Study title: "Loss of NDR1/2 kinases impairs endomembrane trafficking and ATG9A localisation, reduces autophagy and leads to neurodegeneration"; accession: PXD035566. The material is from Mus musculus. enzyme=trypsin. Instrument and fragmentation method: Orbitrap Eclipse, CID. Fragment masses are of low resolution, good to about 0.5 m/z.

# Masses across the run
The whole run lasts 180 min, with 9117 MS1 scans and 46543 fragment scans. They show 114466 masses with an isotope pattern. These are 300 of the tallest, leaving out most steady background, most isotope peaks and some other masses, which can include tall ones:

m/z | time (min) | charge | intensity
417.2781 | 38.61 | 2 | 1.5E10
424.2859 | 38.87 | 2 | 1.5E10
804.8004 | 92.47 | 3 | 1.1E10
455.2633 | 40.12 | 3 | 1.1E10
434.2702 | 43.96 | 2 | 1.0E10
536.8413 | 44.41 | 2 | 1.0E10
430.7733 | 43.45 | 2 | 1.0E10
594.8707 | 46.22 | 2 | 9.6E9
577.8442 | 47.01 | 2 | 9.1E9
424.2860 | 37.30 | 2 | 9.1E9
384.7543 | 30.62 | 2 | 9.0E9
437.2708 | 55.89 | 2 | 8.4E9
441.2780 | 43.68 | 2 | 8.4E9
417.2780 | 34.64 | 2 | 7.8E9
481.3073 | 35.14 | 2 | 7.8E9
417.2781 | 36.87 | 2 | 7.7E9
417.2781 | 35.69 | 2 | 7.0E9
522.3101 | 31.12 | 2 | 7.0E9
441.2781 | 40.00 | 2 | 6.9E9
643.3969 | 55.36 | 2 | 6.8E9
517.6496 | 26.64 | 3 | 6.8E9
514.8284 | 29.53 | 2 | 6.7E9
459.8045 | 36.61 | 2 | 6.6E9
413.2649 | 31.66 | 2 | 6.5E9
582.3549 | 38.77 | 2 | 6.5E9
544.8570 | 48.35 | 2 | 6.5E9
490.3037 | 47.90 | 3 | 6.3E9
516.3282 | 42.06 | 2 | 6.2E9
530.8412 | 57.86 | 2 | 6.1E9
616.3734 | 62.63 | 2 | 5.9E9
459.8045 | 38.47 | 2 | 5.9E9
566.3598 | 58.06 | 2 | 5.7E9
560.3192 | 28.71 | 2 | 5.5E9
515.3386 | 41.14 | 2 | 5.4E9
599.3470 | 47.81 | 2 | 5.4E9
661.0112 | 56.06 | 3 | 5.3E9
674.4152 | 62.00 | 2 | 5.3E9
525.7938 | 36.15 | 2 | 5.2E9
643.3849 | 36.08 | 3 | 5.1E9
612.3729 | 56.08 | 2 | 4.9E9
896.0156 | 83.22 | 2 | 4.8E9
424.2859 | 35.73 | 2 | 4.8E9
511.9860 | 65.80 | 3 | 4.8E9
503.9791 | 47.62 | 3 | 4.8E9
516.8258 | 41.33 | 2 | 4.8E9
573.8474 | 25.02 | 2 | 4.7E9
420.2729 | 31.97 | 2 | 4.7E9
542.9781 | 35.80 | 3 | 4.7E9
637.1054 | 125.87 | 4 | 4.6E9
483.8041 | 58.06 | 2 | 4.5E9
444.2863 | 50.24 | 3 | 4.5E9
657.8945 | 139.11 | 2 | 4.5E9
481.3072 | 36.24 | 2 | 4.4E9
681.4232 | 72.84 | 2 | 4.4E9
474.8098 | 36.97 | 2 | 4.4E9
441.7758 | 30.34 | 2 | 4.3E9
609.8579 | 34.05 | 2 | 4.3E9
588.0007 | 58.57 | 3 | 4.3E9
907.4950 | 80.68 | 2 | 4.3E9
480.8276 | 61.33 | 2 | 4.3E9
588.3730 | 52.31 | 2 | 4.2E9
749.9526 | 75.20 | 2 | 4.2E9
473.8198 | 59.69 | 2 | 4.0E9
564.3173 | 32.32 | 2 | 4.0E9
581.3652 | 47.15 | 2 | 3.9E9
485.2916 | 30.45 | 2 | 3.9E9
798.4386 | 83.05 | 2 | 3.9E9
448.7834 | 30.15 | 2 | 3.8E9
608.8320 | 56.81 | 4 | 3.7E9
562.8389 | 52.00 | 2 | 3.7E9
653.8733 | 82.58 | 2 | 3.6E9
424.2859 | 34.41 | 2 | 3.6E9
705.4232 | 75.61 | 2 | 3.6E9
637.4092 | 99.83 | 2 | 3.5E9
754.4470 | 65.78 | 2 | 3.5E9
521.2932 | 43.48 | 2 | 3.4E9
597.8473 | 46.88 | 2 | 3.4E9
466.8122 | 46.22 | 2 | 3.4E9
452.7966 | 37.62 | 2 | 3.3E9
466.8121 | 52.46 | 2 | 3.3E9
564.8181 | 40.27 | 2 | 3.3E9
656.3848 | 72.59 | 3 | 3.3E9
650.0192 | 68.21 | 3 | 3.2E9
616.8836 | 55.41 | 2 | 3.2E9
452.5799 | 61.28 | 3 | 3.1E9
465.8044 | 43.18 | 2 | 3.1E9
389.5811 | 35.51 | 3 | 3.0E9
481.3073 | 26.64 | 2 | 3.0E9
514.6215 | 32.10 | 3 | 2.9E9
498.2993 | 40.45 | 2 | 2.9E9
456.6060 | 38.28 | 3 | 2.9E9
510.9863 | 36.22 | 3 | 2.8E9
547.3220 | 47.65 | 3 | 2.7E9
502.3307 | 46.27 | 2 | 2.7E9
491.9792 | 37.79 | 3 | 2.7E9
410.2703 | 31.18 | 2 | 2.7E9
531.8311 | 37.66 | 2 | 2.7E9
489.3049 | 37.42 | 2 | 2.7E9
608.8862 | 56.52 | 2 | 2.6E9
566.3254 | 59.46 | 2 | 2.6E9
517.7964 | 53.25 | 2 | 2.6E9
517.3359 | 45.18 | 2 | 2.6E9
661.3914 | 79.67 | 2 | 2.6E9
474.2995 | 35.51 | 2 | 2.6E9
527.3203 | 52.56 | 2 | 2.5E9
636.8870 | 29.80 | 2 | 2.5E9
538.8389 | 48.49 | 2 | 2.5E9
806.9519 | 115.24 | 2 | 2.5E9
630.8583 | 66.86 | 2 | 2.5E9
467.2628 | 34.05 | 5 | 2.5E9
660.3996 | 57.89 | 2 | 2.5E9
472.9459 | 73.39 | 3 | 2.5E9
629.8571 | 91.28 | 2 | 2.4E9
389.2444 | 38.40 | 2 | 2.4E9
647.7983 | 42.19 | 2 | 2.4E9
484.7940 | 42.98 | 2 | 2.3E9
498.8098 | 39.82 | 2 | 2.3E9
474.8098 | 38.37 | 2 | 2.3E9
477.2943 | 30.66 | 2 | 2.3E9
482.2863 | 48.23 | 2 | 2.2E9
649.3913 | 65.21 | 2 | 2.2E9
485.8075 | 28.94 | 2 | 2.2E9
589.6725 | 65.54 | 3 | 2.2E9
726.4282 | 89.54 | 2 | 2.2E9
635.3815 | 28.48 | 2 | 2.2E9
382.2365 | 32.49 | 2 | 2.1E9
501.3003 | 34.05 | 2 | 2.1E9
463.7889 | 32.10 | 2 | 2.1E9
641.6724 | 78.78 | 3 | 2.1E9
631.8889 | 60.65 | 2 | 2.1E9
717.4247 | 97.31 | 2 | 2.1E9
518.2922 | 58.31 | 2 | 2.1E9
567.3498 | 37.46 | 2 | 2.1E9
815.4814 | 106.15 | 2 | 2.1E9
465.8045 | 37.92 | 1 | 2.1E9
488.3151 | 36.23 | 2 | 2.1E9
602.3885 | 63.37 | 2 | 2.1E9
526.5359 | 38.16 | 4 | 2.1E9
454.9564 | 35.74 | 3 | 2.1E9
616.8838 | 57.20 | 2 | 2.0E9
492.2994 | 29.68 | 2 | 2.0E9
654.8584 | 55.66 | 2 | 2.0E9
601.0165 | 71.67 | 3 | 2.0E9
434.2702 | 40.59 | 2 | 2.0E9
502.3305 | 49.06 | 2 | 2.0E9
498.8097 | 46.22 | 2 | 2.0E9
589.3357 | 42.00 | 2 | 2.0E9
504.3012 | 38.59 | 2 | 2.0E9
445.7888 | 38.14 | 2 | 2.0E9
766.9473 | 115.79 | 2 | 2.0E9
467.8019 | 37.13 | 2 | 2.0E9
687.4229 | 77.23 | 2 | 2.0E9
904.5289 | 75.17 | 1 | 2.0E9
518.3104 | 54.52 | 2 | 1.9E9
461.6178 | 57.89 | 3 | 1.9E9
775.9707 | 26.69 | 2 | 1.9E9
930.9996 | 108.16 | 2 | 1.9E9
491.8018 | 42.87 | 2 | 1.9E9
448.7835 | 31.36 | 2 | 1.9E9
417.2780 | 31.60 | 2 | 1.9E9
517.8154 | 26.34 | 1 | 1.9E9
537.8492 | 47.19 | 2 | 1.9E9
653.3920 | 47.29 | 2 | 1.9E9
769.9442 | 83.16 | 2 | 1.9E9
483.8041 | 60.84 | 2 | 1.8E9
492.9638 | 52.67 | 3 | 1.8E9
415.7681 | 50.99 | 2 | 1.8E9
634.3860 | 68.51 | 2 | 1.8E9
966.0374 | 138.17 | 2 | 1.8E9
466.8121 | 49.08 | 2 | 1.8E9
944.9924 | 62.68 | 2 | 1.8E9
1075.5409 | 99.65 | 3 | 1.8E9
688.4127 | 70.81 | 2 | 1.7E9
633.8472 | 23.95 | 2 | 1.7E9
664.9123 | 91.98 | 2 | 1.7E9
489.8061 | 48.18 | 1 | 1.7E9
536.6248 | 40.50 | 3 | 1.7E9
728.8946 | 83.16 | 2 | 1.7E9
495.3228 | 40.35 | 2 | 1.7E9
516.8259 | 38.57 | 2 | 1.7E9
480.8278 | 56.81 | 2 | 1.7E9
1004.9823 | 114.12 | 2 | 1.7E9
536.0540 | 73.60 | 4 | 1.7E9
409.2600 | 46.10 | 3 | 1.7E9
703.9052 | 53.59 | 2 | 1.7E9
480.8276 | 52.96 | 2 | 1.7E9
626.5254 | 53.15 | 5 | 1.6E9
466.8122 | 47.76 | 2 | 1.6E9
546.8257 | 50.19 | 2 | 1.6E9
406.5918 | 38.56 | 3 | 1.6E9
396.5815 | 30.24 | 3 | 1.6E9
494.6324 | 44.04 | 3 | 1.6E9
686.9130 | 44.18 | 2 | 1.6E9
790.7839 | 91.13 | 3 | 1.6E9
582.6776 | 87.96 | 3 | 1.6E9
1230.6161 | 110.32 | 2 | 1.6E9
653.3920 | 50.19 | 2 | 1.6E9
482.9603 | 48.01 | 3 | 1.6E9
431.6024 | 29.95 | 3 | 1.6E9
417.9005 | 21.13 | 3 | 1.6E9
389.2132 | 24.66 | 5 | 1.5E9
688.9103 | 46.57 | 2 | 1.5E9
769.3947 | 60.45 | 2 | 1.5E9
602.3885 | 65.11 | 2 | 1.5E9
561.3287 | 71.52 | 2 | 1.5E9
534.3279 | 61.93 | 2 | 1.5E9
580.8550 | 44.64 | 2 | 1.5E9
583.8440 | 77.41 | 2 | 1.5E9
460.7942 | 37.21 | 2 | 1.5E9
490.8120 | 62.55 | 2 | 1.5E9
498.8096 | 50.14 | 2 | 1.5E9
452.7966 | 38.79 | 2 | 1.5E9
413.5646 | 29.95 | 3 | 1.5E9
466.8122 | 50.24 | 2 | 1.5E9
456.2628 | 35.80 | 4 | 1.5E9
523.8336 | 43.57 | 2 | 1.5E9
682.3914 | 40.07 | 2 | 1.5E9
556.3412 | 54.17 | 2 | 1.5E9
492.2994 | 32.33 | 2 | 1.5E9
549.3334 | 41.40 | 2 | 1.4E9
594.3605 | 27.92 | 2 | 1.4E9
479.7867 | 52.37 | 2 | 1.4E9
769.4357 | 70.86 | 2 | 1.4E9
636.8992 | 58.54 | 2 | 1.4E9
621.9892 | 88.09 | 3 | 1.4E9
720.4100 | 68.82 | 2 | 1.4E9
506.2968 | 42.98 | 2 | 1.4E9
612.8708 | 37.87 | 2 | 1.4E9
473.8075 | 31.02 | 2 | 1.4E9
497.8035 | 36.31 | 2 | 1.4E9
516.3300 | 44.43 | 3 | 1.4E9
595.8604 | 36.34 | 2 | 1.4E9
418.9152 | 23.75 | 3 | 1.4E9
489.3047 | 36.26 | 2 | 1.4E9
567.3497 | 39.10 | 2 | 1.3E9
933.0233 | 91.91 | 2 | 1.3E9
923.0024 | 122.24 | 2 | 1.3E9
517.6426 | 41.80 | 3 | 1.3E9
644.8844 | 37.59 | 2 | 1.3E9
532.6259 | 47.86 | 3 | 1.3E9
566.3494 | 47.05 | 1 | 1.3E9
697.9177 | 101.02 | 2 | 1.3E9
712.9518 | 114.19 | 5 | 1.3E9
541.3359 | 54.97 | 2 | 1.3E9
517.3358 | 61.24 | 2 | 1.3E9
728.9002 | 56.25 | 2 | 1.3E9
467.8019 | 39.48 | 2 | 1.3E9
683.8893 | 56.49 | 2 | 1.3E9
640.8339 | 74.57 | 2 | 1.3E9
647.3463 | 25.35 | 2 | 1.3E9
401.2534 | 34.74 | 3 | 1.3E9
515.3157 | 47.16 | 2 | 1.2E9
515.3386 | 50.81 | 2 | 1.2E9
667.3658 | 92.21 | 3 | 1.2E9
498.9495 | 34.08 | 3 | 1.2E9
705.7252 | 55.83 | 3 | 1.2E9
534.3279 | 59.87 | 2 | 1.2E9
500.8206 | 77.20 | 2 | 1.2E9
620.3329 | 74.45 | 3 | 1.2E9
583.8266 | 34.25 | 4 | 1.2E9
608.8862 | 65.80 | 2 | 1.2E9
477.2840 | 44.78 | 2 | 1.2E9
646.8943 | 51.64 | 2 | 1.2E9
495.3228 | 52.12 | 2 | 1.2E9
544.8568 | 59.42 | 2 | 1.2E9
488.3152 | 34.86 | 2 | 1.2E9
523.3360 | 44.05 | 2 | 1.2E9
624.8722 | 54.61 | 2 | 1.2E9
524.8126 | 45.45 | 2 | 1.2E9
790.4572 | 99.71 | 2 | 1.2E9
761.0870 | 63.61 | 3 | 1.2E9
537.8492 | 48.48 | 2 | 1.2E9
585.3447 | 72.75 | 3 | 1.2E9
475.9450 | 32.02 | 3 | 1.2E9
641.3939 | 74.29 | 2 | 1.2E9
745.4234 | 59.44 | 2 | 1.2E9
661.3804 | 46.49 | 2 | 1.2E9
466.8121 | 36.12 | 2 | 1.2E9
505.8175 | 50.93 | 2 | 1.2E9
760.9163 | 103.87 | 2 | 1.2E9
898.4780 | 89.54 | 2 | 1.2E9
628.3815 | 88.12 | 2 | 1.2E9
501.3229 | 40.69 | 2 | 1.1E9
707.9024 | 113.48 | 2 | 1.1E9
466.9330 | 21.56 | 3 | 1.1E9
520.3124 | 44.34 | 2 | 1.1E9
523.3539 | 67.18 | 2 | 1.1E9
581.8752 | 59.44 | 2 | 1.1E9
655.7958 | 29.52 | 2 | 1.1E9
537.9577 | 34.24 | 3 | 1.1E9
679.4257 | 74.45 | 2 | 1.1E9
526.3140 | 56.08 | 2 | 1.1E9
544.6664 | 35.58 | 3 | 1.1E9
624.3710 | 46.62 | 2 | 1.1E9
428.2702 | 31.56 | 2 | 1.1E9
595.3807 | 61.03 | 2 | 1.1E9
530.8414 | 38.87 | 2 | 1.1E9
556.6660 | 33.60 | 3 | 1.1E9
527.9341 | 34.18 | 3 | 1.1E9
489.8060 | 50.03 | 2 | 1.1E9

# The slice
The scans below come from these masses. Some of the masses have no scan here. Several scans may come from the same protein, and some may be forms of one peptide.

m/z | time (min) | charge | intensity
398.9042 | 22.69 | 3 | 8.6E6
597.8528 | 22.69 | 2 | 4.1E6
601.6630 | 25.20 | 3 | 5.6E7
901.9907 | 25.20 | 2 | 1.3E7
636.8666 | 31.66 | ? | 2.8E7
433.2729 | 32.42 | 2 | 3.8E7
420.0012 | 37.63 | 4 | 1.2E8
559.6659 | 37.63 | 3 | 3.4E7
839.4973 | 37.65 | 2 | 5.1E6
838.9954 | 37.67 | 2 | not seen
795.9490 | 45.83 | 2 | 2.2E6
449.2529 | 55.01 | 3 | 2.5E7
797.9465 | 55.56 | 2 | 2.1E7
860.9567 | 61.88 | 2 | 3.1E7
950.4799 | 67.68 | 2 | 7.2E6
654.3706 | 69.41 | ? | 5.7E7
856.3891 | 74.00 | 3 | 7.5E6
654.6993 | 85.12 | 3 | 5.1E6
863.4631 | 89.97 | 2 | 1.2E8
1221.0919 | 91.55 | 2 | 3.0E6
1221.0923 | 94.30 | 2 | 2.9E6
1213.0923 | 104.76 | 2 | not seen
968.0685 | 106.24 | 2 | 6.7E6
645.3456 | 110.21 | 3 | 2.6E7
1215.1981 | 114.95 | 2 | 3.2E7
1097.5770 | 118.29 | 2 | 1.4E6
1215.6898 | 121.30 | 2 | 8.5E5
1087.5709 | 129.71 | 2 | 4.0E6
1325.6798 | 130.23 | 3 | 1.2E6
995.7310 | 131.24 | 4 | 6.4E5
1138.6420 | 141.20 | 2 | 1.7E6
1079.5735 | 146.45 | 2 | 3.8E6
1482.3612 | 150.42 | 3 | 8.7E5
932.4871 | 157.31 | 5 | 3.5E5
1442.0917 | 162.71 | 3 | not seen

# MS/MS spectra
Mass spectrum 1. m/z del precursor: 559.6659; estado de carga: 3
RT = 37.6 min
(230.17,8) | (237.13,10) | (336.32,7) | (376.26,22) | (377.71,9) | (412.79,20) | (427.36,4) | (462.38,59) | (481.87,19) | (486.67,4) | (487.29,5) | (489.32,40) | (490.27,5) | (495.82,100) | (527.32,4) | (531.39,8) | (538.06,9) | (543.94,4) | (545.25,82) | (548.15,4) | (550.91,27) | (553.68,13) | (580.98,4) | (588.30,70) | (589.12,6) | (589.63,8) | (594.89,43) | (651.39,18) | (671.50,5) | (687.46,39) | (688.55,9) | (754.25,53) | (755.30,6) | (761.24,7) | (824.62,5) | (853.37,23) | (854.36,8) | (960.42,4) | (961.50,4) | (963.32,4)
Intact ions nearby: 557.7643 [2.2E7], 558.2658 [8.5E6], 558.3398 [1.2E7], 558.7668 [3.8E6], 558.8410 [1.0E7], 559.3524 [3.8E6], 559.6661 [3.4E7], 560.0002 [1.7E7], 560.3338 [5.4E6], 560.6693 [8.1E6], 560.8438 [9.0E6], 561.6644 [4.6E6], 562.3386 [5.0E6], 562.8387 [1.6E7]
ID: [TMT6plex]-HSGQDVHVVLK[TMT6plex] - almost certain
From: NSFL1 cofactor p47 (Nsfl1c, Q9CZ44)
Assignments:
y1+	376.26
y2+	489.32
y3+	588.30
y4+	687.46
y5+	824.62
y5++	412.79
y6++	462.38
b5+	754.25
b5++	377.71
b6+	853.37
b6++	427.36
b7++	495.82
b8++	545.25
b9++	594.89
b10++	651.39
b7-H2O++	486.67
precursor-H2O+++	553.68
y2+ isotope	490.27
y3+ isotope	589.12
y4+ isotope	688.55
b5+ isotope	755.30
b6+ isotope	854.36

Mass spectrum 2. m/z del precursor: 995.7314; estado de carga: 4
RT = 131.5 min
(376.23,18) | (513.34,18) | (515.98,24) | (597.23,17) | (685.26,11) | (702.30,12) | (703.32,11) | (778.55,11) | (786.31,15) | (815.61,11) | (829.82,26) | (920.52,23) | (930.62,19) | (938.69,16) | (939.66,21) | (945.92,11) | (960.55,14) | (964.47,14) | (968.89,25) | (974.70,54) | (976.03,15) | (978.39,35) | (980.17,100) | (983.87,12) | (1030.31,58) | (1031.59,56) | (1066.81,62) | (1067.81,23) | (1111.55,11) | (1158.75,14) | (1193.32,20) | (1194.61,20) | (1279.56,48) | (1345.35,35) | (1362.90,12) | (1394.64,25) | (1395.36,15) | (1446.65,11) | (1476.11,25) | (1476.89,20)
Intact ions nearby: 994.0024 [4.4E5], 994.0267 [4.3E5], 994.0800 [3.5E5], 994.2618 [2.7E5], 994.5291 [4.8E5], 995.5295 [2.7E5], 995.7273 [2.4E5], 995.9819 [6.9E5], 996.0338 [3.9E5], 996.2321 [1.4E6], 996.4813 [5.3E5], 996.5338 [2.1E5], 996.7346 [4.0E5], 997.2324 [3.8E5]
ID: [TMT6plex]-AVQGM[Oxidation]LDFDYVC[Carbamidomethyl]SRDEPSVAAMVYPFTGDHK[TMT6plex] - highly likely
From: ATP-citrate synthase (Acly, Q91V92)
Assignments:
y1+	376.23
y2+	513.34
y4+	685.26
y5+	786.31
y7+	1030.31
y7++	515.98
y8+	1193.32
y8++	597.23
b7+	960.55
b16++	1066.81
b18++	1158.75
b21++	1279.56
b23++	1394.64
b24++	1476.11

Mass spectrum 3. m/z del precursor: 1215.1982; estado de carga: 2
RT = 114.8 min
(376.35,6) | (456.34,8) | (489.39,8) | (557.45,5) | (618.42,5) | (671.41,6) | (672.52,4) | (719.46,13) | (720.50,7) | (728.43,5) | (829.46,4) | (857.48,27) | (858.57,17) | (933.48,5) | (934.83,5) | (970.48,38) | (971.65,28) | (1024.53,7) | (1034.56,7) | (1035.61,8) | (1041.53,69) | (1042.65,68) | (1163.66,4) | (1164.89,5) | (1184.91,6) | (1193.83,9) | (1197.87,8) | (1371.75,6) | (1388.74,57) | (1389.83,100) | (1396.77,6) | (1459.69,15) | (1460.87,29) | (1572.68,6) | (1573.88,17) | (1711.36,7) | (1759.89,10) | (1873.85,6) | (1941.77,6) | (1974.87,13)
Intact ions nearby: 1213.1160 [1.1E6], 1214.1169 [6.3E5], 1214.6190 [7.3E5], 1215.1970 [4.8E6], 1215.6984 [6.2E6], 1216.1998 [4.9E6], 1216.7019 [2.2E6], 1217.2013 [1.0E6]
ID: [TMT6plex]-IITNGELAPQETTITEIK[TMT6plex] - almost certain
From: Adenylate kinase isoenzyme 5 (Ak5, Q920P5)
Assignments:
y1+	376.35
y2+	489.39
y3+	618.42
y4+	719.46
y6+	933.48
y7+	1034.56
y8+	1163.66
y10+	1388.74
y11+	1459.69
b2+	456.34
b3+	557.45
b4+	671.41
b5+	728.43
b6+	857.48
b7+	970.48
b8+	1041.53
y10-NH3+	1371.75
b8-NH3+	1024.53
a6+	829.46
y4+ isotope	720.50
b6+ isotope	858.57
b7+ isotope	971.65

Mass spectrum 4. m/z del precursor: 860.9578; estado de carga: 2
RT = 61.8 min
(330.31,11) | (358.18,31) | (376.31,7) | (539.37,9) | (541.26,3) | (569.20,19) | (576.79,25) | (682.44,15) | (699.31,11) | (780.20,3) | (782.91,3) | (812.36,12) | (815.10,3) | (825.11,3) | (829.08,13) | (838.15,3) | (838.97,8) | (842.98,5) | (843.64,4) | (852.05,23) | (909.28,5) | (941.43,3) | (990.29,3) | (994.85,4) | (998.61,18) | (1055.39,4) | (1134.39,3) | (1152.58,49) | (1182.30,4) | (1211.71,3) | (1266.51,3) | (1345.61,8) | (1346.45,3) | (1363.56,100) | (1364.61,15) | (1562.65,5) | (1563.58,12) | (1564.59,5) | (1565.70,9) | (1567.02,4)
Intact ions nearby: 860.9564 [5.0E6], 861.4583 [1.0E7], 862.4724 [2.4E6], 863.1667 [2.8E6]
ID: [TMT6plex]-QPNPGGELC[Carbamidomethyl]YK[TMT6plex] - almost certain
From: Tubulin--tyrosine ligase-like protein 12 (Ttll12, Q3UDE2)
Assignments:
y1+	376.31
y2+	539.37
y3+	699.31
y4+	812.36
y5+	941.43
y6+	998.61
y7+	1055.39
y8+	1152.58
y8++	576.79
y9+	1266.51
y10+	1363.56
b1+	358.18
b3+	569.20
b6+	780.20
b7+	909.28
b9+	1182.30
b10+	1345.61
y8-H2O+	1134.39
a1+	330.31
a3+	541.26
y10++ or y3-NH3+	682.44
precursor-H2O++	852.05
b10+ isotope	1346.45
y10+ isotope	1364.61

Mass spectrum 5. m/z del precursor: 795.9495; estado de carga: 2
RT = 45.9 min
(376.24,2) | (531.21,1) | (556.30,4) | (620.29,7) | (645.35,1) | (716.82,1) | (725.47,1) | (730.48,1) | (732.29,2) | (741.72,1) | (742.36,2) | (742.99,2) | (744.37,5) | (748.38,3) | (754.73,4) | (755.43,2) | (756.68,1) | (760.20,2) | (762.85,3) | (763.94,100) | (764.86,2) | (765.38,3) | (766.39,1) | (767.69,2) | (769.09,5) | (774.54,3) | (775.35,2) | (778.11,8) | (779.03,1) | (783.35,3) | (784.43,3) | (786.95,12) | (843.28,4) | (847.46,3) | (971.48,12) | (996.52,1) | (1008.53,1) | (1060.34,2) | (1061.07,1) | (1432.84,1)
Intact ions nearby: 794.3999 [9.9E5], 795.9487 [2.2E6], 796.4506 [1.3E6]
ID: [TMT6plex]-ATENVVQPM[Oxidation]K[TMT6plex] - almost certain
From: Polyphosphoinositide phosphatase (Fig4, Q91WF7)
Assignments:
y1+	376.24
y3+	620.29
y4+	748.38
y5+	847.46
b3+	531.21
b5+	744.37
b7+	971.48
precursor-H2O++	786.95

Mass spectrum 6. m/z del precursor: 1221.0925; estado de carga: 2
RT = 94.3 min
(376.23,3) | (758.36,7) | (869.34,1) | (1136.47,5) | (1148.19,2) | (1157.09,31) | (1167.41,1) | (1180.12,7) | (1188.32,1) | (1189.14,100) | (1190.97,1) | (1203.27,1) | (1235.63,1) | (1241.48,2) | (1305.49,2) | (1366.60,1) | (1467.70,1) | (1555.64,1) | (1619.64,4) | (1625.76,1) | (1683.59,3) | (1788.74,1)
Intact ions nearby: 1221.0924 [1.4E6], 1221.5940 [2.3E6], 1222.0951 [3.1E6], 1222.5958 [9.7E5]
ID: [TMT6plex]-M[Oxidation]M[Oxidation]EYGTTMVSYQPLGDK[TMT6plex] - highly likely
From: Glutamate decarboxylase 2 (Gad2, P48320)
Assignments:
y1+	376.23
y5+	758.36
y8+	1136.47
y9+	1235.63
y10+	1366.60
y11+	1467.70
y13+	1625.76
b9+	1305.49
b11+	1555.64
b12+	1683.59
b8-H2O+	1188.32

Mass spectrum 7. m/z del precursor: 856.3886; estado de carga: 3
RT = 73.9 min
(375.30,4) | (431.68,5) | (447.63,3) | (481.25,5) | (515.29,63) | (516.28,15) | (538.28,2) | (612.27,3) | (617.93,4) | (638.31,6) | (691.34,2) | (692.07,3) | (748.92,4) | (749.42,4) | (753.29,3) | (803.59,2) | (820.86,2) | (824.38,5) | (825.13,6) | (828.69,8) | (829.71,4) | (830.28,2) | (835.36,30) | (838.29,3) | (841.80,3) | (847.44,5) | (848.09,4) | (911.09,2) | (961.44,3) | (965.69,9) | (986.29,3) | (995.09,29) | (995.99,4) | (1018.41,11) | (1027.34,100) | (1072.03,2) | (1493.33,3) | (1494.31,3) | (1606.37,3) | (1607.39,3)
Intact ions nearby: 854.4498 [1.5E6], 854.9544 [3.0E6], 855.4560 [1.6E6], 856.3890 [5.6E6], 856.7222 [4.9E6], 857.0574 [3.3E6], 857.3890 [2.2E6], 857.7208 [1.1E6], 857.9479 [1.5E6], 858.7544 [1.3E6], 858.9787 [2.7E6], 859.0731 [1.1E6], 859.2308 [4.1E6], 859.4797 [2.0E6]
ID: [TMT6plex]-IGDPHLVIC[Carbamidomethyl]M[Oxidation]DC[Carbamidomethyl]SADTM[Oxidation]TNR - almost certain
From: Adenylate kinase isoenzyme 5 (Ak5, Q920P5)
Assignments:
y5+	638.31
y6+	753.29
y7+	824.38
y17++	1027.34
b3+	515.29
b4+	612.27
b5+	749.42
b5++	375.30
b6++	431.68
b7+	961.44
b7++	481.25
b9++	617.93
b10++	691.34
b11++	748.92
b12++	828.69
b15++	965.69
y17-NH3++ or y17-H2O++	1018.41
b3+ isotope	516.28

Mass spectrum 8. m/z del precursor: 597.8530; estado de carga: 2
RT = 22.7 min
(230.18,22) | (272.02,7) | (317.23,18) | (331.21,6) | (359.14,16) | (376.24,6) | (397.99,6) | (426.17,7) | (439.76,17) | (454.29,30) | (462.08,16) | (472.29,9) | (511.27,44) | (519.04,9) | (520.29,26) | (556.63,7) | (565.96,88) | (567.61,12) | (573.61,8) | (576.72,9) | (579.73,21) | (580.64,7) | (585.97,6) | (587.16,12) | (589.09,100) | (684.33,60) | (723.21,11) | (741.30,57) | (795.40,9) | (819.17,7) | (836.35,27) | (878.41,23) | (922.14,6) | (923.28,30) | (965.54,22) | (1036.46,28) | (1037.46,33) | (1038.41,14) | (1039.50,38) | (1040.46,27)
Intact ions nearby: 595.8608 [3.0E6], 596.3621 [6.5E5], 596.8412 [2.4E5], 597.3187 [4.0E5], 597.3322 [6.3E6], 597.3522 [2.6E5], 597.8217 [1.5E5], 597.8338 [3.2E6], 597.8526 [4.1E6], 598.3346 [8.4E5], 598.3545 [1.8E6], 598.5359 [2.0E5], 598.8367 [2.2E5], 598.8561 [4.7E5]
ID: [TMT6plex]-SHGPPNK[TMT6plex] - almost certain
From: Prolyl 3-hydroxylase OGFOD1 (Ogfod1, Q3U0K8)
Assignments:
y1+	376.24
y3+	587.16
y4+	684.33
y5+	741.30
y6+	878.41
y6++	439.76
b1+	317.23
b2+	454.29
b3+	511.27
b6+	819.17
y1-NH3+	359.14
y2-H2O+	472.29
a2+	426.17
precursor-H2O++	589.09

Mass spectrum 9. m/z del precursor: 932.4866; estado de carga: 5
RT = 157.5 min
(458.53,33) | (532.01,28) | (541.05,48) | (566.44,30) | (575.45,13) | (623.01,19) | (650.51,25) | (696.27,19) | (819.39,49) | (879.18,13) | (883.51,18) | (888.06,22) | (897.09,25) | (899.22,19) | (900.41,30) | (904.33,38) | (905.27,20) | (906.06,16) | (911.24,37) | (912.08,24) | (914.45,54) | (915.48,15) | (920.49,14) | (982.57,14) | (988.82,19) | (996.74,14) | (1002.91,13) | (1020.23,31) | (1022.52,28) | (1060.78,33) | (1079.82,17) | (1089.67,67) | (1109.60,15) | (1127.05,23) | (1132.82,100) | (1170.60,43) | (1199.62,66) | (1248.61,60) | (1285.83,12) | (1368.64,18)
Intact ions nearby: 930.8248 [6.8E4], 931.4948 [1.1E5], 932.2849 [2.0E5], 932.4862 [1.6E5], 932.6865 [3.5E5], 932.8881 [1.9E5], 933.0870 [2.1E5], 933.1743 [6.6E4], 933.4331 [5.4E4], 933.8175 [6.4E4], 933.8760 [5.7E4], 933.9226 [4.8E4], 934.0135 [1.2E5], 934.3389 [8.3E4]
ID: [TMT6plex]-LPPIHQFSIESDTDLSETAELIEEYEVFDPTRPRPK[TMT6plex] at M+1 - highly likely
From: Adenylate kinase isoenzyme 5 (Ak5, Q920P5)
Assignments:
y7++	541.05
y16++	1109.60
y20+++	883.51
y23+++	988.82
y24+++	1022.52
y25+++	1060.78
y26+++	1089.67
y27+++	1132.82
y28+++	1170.60
y29+++	1199.62
y30+++	1248.61
b4+	650.51
b6++	458.53
b7++	532.01
b8++	575.45
b10++	696.27
y14++ or b16-H2O++	996.74
y21++ or y33-H2O+++	1368.64

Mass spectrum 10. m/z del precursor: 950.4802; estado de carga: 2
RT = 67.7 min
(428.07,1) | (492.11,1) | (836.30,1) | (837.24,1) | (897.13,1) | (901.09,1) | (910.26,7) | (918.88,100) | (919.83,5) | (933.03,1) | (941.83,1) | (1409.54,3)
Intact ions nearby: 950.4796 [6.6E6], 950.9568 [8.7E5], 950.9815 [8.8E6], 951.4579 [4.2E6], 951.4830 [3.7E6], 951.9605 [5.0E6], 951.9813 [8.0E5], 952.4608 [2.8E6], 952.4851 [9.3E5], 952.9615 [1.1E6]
ID: [TMT6plex]-M[Oxidation]DASLSTLGNC[Carbamidomethyl]EK[TMT6plex] - about even
From: Dynein axonemal light chain 1 (Dnal1, Q05A62), if the peptide is right
Assignments: -

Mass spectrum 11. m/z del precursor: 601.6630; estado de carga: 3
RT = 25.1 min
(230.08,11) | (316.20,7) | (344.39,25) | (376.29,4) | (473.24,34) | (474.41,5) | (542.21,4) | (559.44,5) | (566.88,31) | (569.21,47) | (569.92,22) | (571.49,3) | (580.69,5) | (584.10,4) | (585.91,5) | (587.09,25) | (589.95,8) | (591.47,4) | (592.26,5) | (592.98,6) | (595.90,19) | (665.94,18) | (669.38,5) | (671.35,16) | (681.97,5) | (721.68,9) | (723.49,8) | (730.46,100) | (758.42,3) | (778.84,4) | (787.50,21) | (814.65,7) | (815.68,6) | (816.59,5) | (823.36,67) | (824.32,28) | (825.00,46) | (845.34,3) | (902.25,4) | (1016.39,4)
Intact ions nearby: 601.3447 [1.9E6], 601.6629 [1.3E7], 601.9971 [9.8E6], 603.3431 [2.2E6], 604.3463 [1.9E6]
ID: [TMT6plex]-NPTESSGNTGRPK[TMT6plex] - almost certain
From: Metabotropic glycine receptor (Gpr158, Q8C419)
Assignments:
y1+	376.29
y2+	473.24
y5+	787.50
y9++	566.88
y11++	681.97
y12++	730.46
b1+	344.39
b3+	542.21
b4+	671.35
b5+	758.42
b6+	845.34
b7+	902.25
b8+	1016.39
b9++	559.44
b11++	665.94
y4-NH3+	669.38
y12-H2O++	721.68
a1+	316.20
precursor-H2O+++	595.90
y2+ isotope	474.41

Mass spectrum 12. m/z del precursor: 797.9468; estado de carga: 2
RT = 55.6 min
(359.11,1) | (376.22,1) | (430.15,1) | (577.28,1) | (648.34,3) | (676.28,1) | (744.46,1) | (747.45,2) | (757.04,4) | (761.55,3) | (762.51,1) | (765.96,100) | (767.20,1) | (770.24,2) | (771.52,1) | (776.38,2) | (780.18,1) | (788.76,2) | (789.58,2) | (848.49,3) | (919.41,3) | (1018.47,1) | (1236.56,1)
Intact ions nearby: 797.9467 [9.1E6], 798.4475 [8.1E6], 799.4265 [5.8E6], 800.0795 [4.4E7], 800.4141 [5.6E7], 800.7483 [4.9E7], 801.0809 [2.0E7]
ID: [TMT6plex]-EAM[Oxidation]VASLGNTK[TMT6plex] - highly likely
From: Adenylate kinase isoenzyme 5 (Ak5, Q920P5)
Assignments:
y1+	376.22
y5+	761.55
y6+	848.49
b2+	430.15
b4+	676.28
precursor-H2O++	788.76
y5+ isotope	762.51

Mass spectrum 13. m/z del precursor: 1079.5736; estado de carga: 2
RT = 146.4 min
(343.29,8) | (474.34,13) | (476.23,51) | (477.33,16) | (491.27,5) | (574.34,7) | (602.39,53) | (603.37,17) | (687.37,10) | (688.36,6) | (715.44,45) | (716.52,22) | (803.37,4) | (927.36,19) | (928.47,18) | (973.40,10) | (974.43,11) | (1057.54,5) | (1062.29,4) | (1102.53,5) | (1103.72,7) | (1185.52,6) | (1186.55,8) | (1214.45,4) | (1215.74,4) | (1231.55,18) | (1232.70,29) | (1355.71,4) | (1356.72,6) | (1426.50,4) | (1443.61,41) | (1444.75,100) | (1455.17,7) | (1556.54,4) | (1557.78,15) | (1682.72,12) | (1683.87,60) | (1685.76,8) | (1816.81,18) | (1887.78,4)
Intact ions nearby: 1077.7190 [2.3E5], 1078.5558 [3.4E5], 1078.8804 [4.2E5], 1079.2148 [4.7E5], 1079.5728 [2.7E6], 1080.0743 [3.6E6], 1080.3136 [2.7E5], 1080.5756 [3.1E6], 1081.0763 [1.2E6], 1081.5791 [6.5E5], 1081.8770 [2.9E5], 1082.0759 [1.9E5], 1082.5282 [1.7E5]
ID: [TMT6plex]-LMQIPDEEGIVIDGFPR - almost certain
From: Adenylate kinase isoenzyme 5 (Ak5, Q920P5)
Assignments:
y4+	476.23
y7+	803.37
y9+	973.40
y10+	1102.53
y11+	1231.55
y13+	1443.61
y14+	1556.54
b1+	343.29
b2+	474.34
b3+	602.39
b4+	715.44
b6+	927.36
b8+	1185.52
b10+	1355.71
b13+	1682.72
y13-NH3+	1426.50
a4+ or y6-NH3+	687.37
y4+ isotope	477.33
b3+ isotope	603.37
b4+ isotope	716.52

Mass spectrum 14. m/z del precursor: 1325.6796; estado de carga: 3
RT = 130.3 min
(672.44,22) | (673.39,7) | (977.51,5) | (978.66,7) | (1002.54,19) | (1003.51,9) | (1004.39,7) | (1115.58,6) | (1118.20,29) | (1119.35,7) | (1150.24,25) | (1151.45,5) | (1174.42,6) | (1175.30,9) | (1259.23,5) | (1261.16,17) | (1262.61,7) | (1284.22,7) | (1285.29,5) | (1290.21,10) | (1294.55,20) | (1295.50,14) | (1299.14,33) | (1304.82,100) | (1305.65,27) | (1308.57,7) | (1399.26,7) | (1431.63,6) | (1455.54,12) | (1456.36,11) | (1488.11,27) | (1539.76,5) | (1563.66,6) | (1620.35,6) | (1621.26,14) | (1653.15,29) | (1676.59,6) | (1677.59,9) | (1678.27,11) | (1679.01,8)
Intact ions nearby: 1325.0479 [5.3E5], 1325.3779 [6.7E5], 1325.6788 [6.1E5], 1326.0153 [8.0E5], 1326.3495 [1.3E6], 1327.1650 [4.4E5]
ID: [TMT6plex]-TIIDNTDLGYEVLPINTQYEGM[Oxidation]RDC[Carbamidomethyl]INTIK[TMT6plex] at M+1 - about even
From: Mitochondrial outer membrane protein SLC25A46 (Slc25a46, Q9CQS4), if the peptide is right
Assignments:
y6+	977.51
b4+	672.44
b7+	1002.54
b21++	1290.21
b4+ isotope	673.39
b7+ isotope	1003.51

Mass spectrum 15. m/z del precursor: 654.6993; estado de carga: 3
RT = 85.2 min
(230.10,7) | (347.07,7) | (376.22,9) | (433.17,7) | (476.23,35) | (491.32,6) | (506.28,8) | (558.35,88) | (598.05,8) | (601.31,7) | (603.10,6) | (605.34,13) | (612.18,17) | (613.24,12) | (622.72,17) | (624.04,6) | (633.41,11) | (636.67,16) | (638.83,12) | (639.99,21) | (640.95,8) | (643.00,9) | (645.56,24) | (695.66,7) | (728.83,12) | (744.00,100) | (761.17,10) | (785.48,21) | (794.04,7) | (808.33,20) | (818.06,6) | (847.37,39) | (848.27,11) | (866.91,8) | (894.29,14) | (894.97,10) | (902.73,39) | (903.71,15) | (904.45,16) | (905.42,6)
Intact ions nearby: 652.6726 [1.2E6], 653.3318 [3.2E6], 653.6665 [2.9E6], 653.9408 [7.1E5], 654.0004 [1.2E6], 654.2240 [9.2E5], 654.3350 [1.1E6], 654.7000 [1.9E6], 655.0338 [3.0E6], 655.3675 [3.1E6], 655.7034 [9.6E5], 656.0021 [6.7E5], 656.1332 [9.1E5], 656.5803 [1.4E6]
ID: [TMT6plex]-YIVIEPTRIGDETAR - almost certain
From: Transmembrane protein 11, mitochondrial (Tmem11, Q8BK08)
Assignments:
y3+	347.07
y4+	476.23
y7+	761.17
y10++	558.35
y11++	622.72
y13++	728.83
y14++	785.48
b2+	506.28
b3+	605.34
b5+	847.37
b8++	601.31
b11++	744.00
b12++	808.33
b14++	894.29
b5+ isotope	848.27

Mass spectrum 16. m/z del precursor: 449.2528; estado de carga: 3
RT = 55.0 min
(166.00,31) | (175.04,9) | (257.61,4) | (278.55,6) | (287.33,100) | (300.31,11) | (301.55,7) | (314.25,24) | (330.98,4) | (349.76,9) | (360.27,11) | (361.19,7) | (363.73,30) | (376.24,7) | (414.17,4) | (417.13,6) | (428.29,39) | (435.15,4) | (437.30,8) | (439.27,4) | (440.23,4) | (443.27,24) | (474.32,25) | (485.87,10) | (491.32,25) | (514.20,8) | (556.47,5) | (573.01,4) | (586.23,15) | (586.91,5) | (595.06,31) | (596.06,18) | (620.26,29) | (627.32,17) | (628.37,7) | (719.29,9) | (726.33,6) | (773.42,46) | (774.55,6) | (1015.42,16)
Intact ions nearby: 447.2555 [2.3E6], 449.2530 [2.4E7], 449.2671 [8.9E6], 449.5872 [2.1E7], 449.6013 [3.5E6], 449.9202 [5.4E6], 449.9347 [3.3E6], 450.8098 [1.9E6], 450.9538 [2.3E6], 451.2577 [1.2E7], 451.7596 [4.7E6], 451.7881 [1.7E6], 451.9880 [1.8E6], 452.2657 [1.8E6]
ID: [TMT6plex]-MIPSDLERR - highly likely
From: Glutamate decarboxylase 2 (Gad2, P48320)
Assignments:
y1+	175.04
y2++	166.00
y4++	287.33
b2+	474.32
b5+	773.42
b7+	1015.42
b8++	586.23
y2-NH3+	314.25
b5+ isotope	774.55

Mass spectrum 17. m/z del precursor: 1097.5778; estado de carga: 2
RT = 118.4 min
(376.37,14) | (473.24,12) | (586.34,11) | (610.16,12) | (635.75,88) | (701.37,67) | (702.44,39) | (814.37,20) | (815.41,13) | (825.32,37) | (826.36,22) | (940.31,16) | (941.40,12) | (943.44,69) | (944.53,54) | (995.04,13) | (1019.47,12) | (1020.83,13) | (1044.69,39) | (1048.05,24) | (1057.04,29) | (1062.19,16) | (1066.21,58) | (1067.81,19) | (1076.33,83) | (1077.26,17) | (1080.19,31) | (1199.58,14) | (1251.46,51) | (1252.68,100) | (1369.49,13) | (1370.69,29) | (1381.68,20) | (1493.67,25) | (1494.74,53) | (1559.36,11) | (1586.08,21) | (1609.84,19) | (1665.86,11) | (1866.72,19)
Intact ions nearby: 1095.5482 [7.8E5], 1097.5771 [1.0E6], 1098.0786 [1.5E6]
ID: [TMT6plex]-VSGIDLEPTIDMSC[Carbamidomethyl]AK[TMT6plex] - almost certain
From: Prolyl 3-hydroxylase OGFOD1 (Ogfod1, Q3U0K8)
Assignments:
y1+	376.37
y5+	825.32
y6+	940.31
y9+	1251.46
y11+	1493.67
b3+	473.24
b4+	586.34
b5+	701.37
b6+	814.37
b7+	943.44
b5+ isotope	702.44
b6+ isotope	815.41
y5+ isotope	826.36
y6+ isotope	941.40

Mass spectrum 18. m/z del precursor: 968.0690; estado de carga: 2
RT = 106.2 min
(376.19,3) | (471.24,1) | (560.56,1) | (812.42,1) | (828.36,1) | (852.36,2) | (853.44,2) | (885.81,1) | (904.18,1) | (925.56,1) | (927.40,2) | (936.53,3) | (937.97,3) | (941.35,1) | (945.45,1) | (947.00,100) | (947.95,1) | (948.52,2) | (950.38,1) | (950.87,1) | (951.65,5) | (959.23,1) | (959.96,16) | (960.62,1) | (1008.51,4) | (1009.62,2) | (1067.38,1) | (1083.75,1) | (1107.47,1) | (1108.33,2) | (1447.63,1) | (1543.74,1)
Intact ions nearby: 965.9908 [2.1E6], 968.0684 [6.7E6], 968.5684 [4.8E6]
ID: [TMT6plex]-LREAVQLLEDYK[TMT6plex] - about even
From: Sideroflexin-5 (Sfxn5, Q925N0), if the peptide is right
Assignments:
y1+	376.19
precursor-NH3++	959.96

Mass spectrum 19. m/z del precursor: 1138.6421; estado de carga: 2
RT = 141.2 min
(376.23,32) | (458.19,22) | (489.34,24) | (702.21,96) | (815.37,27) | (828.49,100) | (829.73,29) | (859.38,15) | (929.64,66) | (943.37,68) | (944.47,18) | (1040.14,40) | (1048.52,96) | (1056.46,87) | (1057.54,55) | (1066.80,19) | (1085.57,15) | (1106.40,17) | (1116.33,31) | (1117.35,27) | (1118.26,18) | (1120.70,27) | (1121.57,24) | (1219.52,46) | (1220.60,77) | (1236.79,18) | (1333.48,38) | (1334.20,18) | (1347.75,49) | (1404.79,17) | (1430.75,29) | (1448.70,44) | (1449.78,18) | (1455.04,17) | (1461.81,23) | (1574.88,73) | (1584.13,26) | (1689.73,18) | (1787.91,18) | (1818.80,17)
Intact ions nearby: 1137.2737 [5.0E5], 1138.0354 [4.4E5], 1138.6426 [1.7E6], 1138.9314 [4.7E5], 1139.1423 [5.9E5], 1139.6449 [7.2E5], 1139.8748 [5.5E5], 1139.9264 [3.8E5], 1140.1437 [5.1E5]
ID: [TMT6plex]-LDEDLQLYQTPLELK[TMT6plex] - almost certain
From: Nuclear pore complex protein Nup98-Nup96 (Nup98, Q6PFD9)
Assignments:
y1+	376.23
y2+	489.34
y5+	828.49
y6+	929.64
y7+	1057.54
y8+	1220.60
y9+	1333.48
y10+	1461.81
y11+	1574.88
y12+	1689.73
y13+	1818.80
b2+	458.19
b4+	702.21
b5+	815.37
b6+	943.37
b7+	1056.46
b8+	1219.52
b9+	1347.75
b10+	1448.70
b13+	1787.91
b10-H2O+	1430.75
b6+ isotope	944.47
b10+ isotope	1449.78

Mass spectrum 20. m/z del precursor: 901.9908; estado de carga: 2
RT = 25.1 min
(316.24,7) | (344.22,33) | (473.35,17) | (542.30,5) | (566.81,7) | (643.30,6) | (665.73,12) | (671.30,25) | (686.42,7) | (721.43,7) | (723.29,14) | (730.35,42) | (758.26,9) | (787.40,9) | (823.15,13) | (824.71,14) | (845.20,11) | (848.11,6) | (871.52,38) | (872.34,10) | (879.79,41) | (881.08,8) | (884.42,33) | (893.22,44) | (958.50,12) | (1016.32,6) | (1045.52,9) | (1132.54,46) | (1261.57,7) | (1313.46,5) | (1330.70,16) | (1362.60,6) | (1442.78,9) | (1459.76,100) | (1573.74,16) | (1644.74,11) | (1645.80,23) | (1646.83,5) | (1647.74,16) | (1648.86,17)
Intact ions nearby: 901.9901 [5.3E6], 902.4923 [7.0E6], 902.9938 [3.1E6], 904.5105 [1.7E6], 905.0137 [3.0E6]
The same neutral mass as scan 11, in a different charge state and at about the same time. Recurring here: that scan's b3+, b4+, b5+, b8+, b11++, y2+, y5+ and y9++.
ID: [TMT6plex]-NPTESSGNTGRPK[TMT6plex] - almost certain
From: Metabotropic glycine receptor (Gpr158, Q8C419)
Assignments:
y2+	473.35
y4+	686.42
y5+	787.40
y7+	958.50
y8+	1045.52
y9+	1132.54
y9++	566.81
y10+	1261.57
y11+	1362.60
y12+	1459.76
b1+	344.22
b3+	542.30
b4+	671.30
b5+	758.26
b8+	1016.32
b11+	1330.70
b11++	665.73
y12-NH3+	1442.78
y12-H2O++	721.43
b11-NH3+	1313.46
a1+	316.24
a4+	643.30
y12++ or a5+	730.35
b7-H2O+ or y6-NH3+	884.42
precursor-H2O++	893.22

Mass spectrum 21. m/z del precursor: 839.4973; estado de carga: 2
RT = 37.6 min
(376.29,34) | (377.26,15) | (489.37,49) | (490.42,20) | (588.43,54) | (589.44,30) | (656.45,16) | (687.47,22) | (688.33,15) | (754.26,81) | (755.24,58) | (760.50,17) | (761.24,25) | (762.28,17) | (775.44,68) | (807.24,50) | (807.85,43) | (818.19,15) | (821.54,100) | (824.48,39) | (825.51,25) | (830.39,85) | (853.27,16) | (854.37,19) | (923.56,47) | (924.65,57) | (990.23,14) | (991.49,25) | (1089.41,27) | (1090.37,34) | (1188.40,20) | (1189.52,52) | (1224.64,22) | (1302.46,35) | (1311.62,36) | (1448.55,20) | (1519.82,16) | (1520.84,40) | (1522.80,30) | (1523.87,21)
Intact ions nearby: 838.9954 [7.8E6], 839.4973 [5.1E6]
Compared with scan 1, this peptide measures about 1.00 Da heavier. Shared peaks include that scan's y1+, y2+, y3+, y4+ and y5+.
ID: [TMT6plex]-HSGQ[Deamidated]DVHVVLK[TMT6plex] - about even; else [TMT6plex]-HSGQDVHVVLK[TMT6plex] at M+1 - less likely
From: NSFL1 cofactor p47 (Nsfl1c, Q9CZ44)
Assignments (best match):
y1+	376.29
y2+	489.37
y3+	588.43
y4+	687.47
y5+	824.48
y6+	923.56
y9+	1224.64
y10+	1311.62
y10++	656.45
b6+	854.37
b7+	991.49
b8+	1090.37
b9+	1189.52
b10+	1302.46
precursor-H2O++	830.39
y2+ isotope	490.42
y5+ isotope	825.51

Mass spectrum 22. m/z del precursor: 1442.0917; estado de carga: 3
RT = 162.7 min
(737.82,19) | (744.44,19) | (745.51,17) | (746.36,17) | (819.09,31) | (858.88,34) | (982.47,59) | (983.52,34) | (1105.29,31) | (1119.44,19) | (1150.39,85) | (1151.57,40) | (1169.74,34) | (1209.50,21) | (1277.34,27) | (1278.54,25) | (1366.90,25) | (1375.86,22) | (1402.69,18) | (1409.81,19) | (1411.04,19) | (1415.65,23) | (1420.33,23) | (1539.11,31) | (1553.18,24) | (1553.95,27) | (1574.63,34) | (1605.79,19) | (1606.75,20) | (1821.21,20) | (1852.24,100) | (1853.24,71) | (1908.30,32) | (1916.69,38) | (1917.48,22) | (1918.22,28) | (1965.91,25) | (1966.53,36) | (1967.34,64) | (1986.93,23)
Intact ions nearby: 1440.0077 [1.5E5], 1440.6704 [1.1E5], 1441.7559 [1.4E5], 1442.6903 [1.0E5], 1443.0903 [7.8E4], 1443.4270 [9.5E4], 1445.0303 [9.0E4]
ID: [TMT6plex]-M[Oxidation]IHTPDADLDVTNILQADEPTTLATNTLDLNSVLGK[TMT6plex] - about even
From: Aminoacyl tRNA synthase complex-interacting multifunctional protein 2 (Aimp2, Q8R010), if the peptide is right
Assignments:
y11+	1402.69
y13+	1574.63
y17+	1986.93
y34++	1918.22
b18++	1105.29
b19++	1169.74
b23++	1375.86
b24++	1411.04
b23-H2O++	1366.90
b20-H2O++ or b20-NH3++	1209.50

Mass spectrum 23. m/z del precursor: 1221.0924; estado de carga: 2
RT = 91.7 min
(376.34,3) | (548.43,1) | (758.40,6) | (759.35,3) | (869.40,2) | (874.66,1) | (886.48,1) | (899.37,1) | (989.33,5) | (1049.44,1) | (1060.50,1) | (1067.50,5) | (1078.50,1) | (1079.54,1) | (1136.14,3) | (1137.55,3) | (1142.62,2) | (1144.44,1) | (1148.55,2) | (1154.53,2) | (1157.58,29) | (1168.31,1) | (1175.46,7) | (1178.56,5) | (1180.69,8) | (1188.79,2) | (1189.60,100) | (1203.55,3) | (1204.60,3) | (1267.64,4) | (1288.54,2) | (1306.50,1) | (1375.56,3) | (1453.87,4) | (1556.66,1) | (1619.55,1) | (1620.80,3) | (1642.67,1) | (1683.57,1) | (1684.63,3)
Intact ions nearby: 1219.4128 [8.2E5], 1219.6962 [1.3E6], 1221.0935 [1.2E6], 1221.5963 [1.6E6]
ID: [TMT6plex]-M[Oxidation]MEYGTTM[Oxidation]VSYQPLGDK[TMT6plex] - about even; else [TMT6plex]-M[Oxidation]M[Oxidation]EYGTTMVSYQPLGDK[TMT6plex] - less likely; else [TMT6plex]-MM[Oxidation]EYGTTM[Oxidation]VSYQPLGDK[TMT6plex] - less likely
From: Glutamate decarboxylase 2 (Gad2, P48320)
Assignments (best match):
y1+	376.34
y5+	758.40
y6+	886.48
y7+	1049.44
b10-NH3+	1375.56
a8+	1178.56
y5+ isotope	759.35

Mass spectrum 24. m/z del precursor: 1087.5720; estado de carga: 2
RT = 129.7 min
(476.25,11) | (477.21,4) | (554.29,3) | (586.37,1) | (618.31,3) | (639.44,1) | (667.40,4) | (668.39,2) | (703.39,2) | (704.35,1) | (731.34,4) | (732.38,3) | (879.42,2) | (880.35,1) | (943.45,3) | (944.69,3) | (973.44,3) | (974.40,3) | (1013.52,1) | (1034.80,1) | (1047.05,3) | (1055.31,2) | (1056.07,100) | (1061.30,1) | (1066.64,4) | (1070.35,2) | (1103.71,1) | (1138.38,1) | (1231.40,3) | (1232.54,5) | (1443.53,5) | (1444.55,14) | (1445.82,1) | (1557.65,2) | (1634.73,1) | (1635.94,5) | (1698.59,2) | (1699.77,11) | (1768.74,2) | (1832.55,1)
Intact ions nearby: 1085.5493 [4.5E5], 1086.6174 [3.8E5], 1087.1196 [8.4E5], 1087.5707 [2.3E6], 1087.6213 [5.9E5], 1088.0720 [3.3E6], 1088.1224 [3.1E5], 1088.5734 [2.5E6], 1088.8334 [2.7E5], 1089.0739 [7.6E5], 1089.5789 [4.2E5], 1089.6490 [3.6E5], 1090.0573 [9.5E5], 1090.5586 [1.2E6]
Compared with scan 13, the neutral mass is about 16.00 Da heavier. Recurring here: that scan's y4+, y9+, y11+ and y13+. Moved by the same mass: scan 13's b3+ to 618.31, b4+ to 731.34, b6+ to 943.45, b13+ to 1698.59.
ID: [TMT6plex]-LM[Oxidation]QIPDEEGIVIDGFPR - highly likely
From: Adenylate kinase isoenzyme 5 (Ak5, Q920P5)
Assignments:
y4+	476.25
y9+	973.44
y11+	1231.40
y13+	1443.53
b3+	618.31
b4+	731.34
b6+	943.45
b13+	1698.59
b7-NH3+	1055.31
y4+ isotope	477.21

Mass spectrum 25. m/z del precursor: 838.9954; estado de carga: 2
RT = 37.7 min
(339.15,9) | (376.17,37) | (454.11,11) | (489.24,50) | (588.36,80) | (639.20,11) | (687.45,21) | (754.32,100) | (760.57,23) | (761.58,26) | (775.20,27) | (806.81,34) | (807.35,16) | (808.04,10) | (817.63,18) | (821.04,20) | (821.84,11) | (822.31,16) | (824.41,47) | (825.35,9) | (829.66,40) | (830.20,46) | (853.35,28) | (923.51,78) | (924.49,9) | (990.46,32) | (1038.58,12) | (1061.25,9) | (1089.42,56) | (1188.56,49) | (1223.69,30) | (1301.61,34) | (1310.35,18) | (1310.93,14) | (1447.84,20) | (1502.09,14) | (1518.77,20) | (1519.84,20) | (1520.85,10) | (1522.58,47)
Same neutral mass as scan 1, at another charge and at about the same time. Recurring here: that scan's b5+, b6+, y1+, y2+, y3+, y4+ and y5+.
ID: [TMT6plex]-HSGQDVHVVLK[TMT6plex] - almost certain
From: NSFL1 cofactor p47 (Nsfl1c, Q9CZ44)
Assignments:
y1+	376.17
y2+	489.24
y3+	588.36
y4+	687.45
y5+	824.41
y6+	923.51
y7+	1038.58
y9+	1223.69
b2+	454.11
b4+	639.20
b5+	754.32
b6+	853.35
b7+	990.46
b8+	1089.42
b9+	1188.56
b10+	1301.61
y5-NH3+	807.35
a1+	339.15
precursor-H2O++	830.20
y5+ isotope	825.35
y6+ isotope	924.49

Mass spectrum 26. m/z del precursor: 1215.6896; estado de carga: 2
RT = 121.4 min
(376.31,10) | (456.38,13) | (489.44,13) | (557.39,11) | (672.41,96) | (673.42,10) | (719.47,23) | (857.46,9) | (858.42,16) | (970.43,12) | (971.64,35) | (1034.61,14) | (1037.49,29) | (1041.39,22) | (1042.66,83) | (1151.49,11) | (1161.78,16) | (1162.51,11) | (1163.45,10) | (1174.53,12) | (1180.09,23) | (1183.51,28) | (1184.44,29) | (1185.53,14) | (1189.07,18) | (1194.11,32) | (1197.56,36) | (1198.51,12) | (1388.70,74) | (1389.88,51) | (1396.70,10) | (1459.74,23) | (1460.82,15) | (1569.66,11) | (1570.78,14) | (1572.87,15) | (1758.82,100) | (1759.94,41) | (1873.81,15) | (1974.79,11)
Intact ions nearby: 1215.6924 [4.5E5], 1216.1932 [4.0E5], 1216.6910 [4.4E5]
Against scan 3, the neutral mass is about 0.98 Da heavier. Recurring here: scan 3's b2+, b3+, y1+, y2+, y4+, y7+, y10+ and y11+.
ID: [TMT6plex]-IITN[Deamidated]GELAPQETTITEIK[TMT6plex] - almost certain
From: Adenylate kinase isoenzyme 5 (Ak5, Q920P5)
Assignments:
y1+	376.31
y2+	489.44
y4+	719.47
y7+	1034.61
y10+	1388.70
y11+	1459.74
y12+	1572.87
y14+	1758.82
b2+	456.38
b3+	557.39
b4+	672.41
b6+	858.42
b7+	971.64
b8+	1042.66
b11+	1396.70
a13+	1570.78
b4+ isotope	673.42
y10+ isotope	1389.88
y11+ isotope	1460.82
y14+ isotope	1759.94

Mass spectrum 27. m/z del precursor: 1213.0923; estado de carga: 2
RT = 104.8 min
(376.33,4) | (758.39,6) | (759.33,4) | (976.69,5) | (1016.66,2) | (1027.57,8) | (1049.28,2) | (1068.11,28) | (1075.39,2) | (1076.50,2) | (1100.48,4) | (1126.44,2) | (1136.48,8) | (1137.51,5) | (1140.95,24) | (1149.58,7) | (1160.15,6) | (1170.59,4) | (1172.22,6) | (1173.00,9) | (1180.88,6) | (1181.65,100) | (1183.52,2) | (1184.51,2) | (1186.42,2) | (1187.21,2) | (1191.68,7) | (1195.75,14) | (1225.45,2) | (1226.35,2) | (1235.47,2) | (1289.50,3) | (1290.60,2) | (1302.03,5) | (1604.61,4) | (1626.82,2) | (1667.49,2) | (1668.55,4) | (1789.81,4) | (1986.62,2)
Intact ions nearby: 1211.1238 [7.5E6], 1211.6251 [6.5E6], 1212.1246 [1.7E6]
Compared with scan 6, the neutral mass is about 16.00 Da lighter. Recurring here: that scan's y1+, y5+ and y8+. Moved by the same mass: that scan's b9+ to 1289.50.
ID: [TMT6plex]-M[Oxidation]MEYGTTMVSYQPLGDK[TMT6plex] - about even; else [TMT6plex]-MMEYGTTM[Oxidation]VSYQPLGDK[TMT6plex] - less likely; else [TMT6plex]-MM[Oxidation]EYGTTMVSYQPLGDK[TMT6plex] - less likely
From: Glutamate decarboxylase 2 (Gad2, P48320)
Assignments (best match):
y1+	376.33
y5+	758.39
y7+	1049.28
y8+	1136.48
b9+	1289.50
y5+ isotope	759.33
y8+ isotope	1137.51
b9+ isotope	1290.60

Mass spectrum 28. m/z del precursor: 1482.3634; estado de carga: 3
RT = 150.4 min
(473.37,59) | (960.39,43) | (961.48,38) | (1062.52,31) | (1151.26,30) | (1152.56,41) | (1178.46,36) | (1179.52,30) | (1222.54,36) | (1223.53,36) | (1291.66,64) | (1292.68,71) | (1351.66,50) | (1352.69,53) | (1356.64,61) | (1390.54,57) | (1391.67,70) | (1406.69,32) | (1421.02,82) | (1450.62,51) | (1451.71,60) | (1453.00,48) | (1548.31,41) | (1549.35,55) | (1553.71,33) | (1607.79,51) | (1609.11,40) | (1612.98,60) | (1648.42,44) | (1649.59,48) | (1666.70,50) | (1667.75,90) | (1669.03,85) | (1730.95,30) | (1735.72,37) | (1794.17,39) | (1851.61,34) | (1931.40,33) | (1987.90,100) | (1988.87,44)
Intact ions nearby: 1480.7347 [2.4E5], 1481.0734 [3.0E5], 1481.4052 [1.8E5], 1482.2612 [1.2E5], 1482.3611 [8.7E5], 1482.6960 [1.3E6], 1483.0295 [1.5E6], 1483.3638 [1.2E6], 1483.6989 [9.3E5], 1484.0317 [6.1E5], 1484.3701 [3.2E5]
ID: [TMT6plex]-YEVSHDFAINFNPEDDEC[Carbamidomethyl]EGIQGVVEAYQNC[Carbamidomethyl]LPK[TMT6plex] - highly likely
From: Copine-7 (Cpne7, Q0VE82)
Assignments:
y2+	473.37
y7+	1151.26
y8+	1222.54
y9+	1351.66
y10+	1450.62
y22++	1390.54
b6+	960.39
b8+	1178.46
b9+	1291.66
b12+	1666.70
b8+ isotope	1179.52
y9+ isotope	1352.69

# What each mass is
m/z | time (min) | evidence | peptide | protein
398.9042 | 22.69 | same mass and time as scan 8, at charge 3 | [TMT6plex]-SHGPPNK[TMT6plex] | Ogfod1
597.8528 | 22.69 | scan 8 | [TMT6plex]-SHGPPNK[TMT6plex] | Ogfod1
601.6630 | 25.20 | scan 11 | [TMT6plex]-NPTESSGNTGRPK[TMT6plex] | Gpr158
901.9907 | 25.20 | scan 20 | [TMT6plex]-NPTESSGNTGRPK[TMT6plex] | Gpr158
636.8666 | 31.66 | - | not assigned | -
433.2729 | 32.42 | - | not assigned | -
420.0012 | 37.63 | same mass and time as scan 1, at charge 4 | [TMT6plex]-HSGQDVHVVLK[TMT6plex] | Nsfl1c
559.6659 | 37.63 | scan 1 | [TMT6plex]-HSGQDVHVVLK[TMT6plex] | Nsfl1c
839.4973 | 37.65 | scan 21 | [TMT6plex]-HSGQ[Deamidated]DVHVVLK[TMT6plex] (uncertain) | Nsfl1c
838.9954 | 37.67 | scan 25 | [TMT6plex]-HSGQDVHVVLK[TMT6plex] | Nsfl1c
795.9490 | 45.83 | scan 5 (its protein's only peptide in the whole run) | [TMT6plex]-ATENVVQPM[Oxidation]K[TMT6plex] | Fig4 (rests on one peptide)
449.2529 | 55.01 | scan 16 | [TMT6plex]-MIPSDLERR | Gad2
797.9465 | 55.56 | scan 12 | [TMT6plex]-EAM[Oxidation]VASLGNTK[TMT6plex] | Ak5
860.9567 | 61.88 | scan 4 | [TMT6plex]-QPNPGGELC[Carbamidomethyl]YK[TMT6plex] | Ttll12
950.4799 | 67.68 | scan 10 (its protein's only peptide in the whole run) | [TMT6plex]-M[Oxidation]DASLSTLGNC[Carbamidomethyl]EK[TMT6plex] (uncertain) | Dnal1, if the peptide is right (rests on one peptide)
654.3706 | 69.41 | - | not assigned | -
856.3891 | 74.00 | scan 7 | [TMT6plex]-IGDPHLVIC[Carbamidomethyl]M[Oxidation]DC[Carbamidomethyl]SADTM[Oxidation]TNR | Ak5
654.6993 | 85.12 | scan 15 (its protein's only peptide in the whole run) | [TMT6plex]-YIVIEPTRIGDETAR | Tmem11 (rests on one peptide)
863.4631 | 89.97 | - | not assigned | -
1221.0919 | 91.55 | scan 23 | [TMT6plex]-M[Oxidation]MEYGTTM[Oxidation]VSYQPLGDK[TMT6plex] (site uncertain) | Gad2
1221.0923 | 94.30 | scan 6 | [TMT6plex]-M[Oxidation]M[Oxidation]EYGTTMVSYQPLGDK[TMT6plex] | Gad2
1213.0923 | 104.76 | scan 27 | [TMT6plex]-M[Oxidation]MEYGTTMVSYQPLGDK[TMT6plex] (site uncertain) | Gad2
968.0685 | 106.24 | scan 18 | [TMT6plex]-LREAVQLLEDYK[TMT6plex] (uncertain) | Sfxn5, if the peptide is right
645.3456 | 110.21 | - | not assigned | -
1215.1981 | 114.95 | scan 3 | [TMT6plex]-IITNGELAPQETTITEIK[TMT6plex] | Ak5
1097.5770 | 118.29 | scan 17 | [TMT6plex]-VSGIDLEPTIDMSC[Carbamidomethyl]AK[TMT6plex] | Ogfod1
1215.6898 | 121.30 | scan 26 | [TMT6plex]-IITN[Deamidated]GELAPQETTITEIK[TMT6plex] | Ak5
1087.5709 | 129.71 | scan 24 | [TMT6plex]-LM[Oxidation]QIPDEEGIVIDGFPR | Ak5
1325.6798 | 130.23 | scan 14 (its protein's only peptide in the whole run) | [TMT6plex]-TIIDNTDLGYEVLPINTQYEGM[Oxidation]RDC[Carbamidomethyl]INTIK[TMT6plex] at M+1 (only a guess) | Slc25a46, if the peptide is right (rests on one peptide)
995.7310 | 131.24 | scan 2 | [TMT6plex]-AVQGM[Oxidation]LDFDYVC[Carbamidomethyl]SRDEPSVAAMVYPFTGDHK[TMT6plex] | Acly
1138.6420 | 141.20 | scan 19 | [TMT6plex]-LDEDLQLYQTPLELK[TMT6plex] | Nup98
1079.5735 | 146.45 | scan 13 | [TMT6plex]-LMQIPDEEGIVIDGFPR | Ak5
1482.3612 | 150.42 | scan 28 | [TMT6plex]-YEVSHDFAINFNPEDDEC[Carbamidomethyl]EGIQGVVEAYQNC[Carbamidomethyl]LPK[TMT6plex] | Cpne7
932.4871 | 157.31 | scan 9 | [TMT6plex]-LPPIHQFSIESDTDLSETAELIEEYEVFDPTRPRPK[TMT6plex] at M+1 | Ak5
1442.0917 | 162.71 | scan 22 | [TMT6plex]-M[Oxidation]IHTPDADLDVTNILQADEPTTLATNTLDLNSVLGK[TMT6plex] (uncertain) | Aimp2, if the peptide is right

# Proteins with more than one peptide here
- Scans 3, 7, 9, 12, 13, 24 and 26: 5 peptides of Adenylate kinase isoenzyme 5 (Ak5, Q920P5). These scans cover residues 98-133, 186-203, 206-222, 446-456 and 477-496 of its 562 residues.
- Scans 6, 16, 23 and 27: 2 peptides of Glutamate decarboxylase 2 (Gad2, P48320). These scans cover residues 310-318 and 537-553 of its 585 residues.
- Scans 8 and 17: 2 peptides of Prolyl 3-hydroxylase OGFOD1 (Ogfod1, Q3U0K8). These scans cover residues 130-145 and 320-326 of its 545 residues.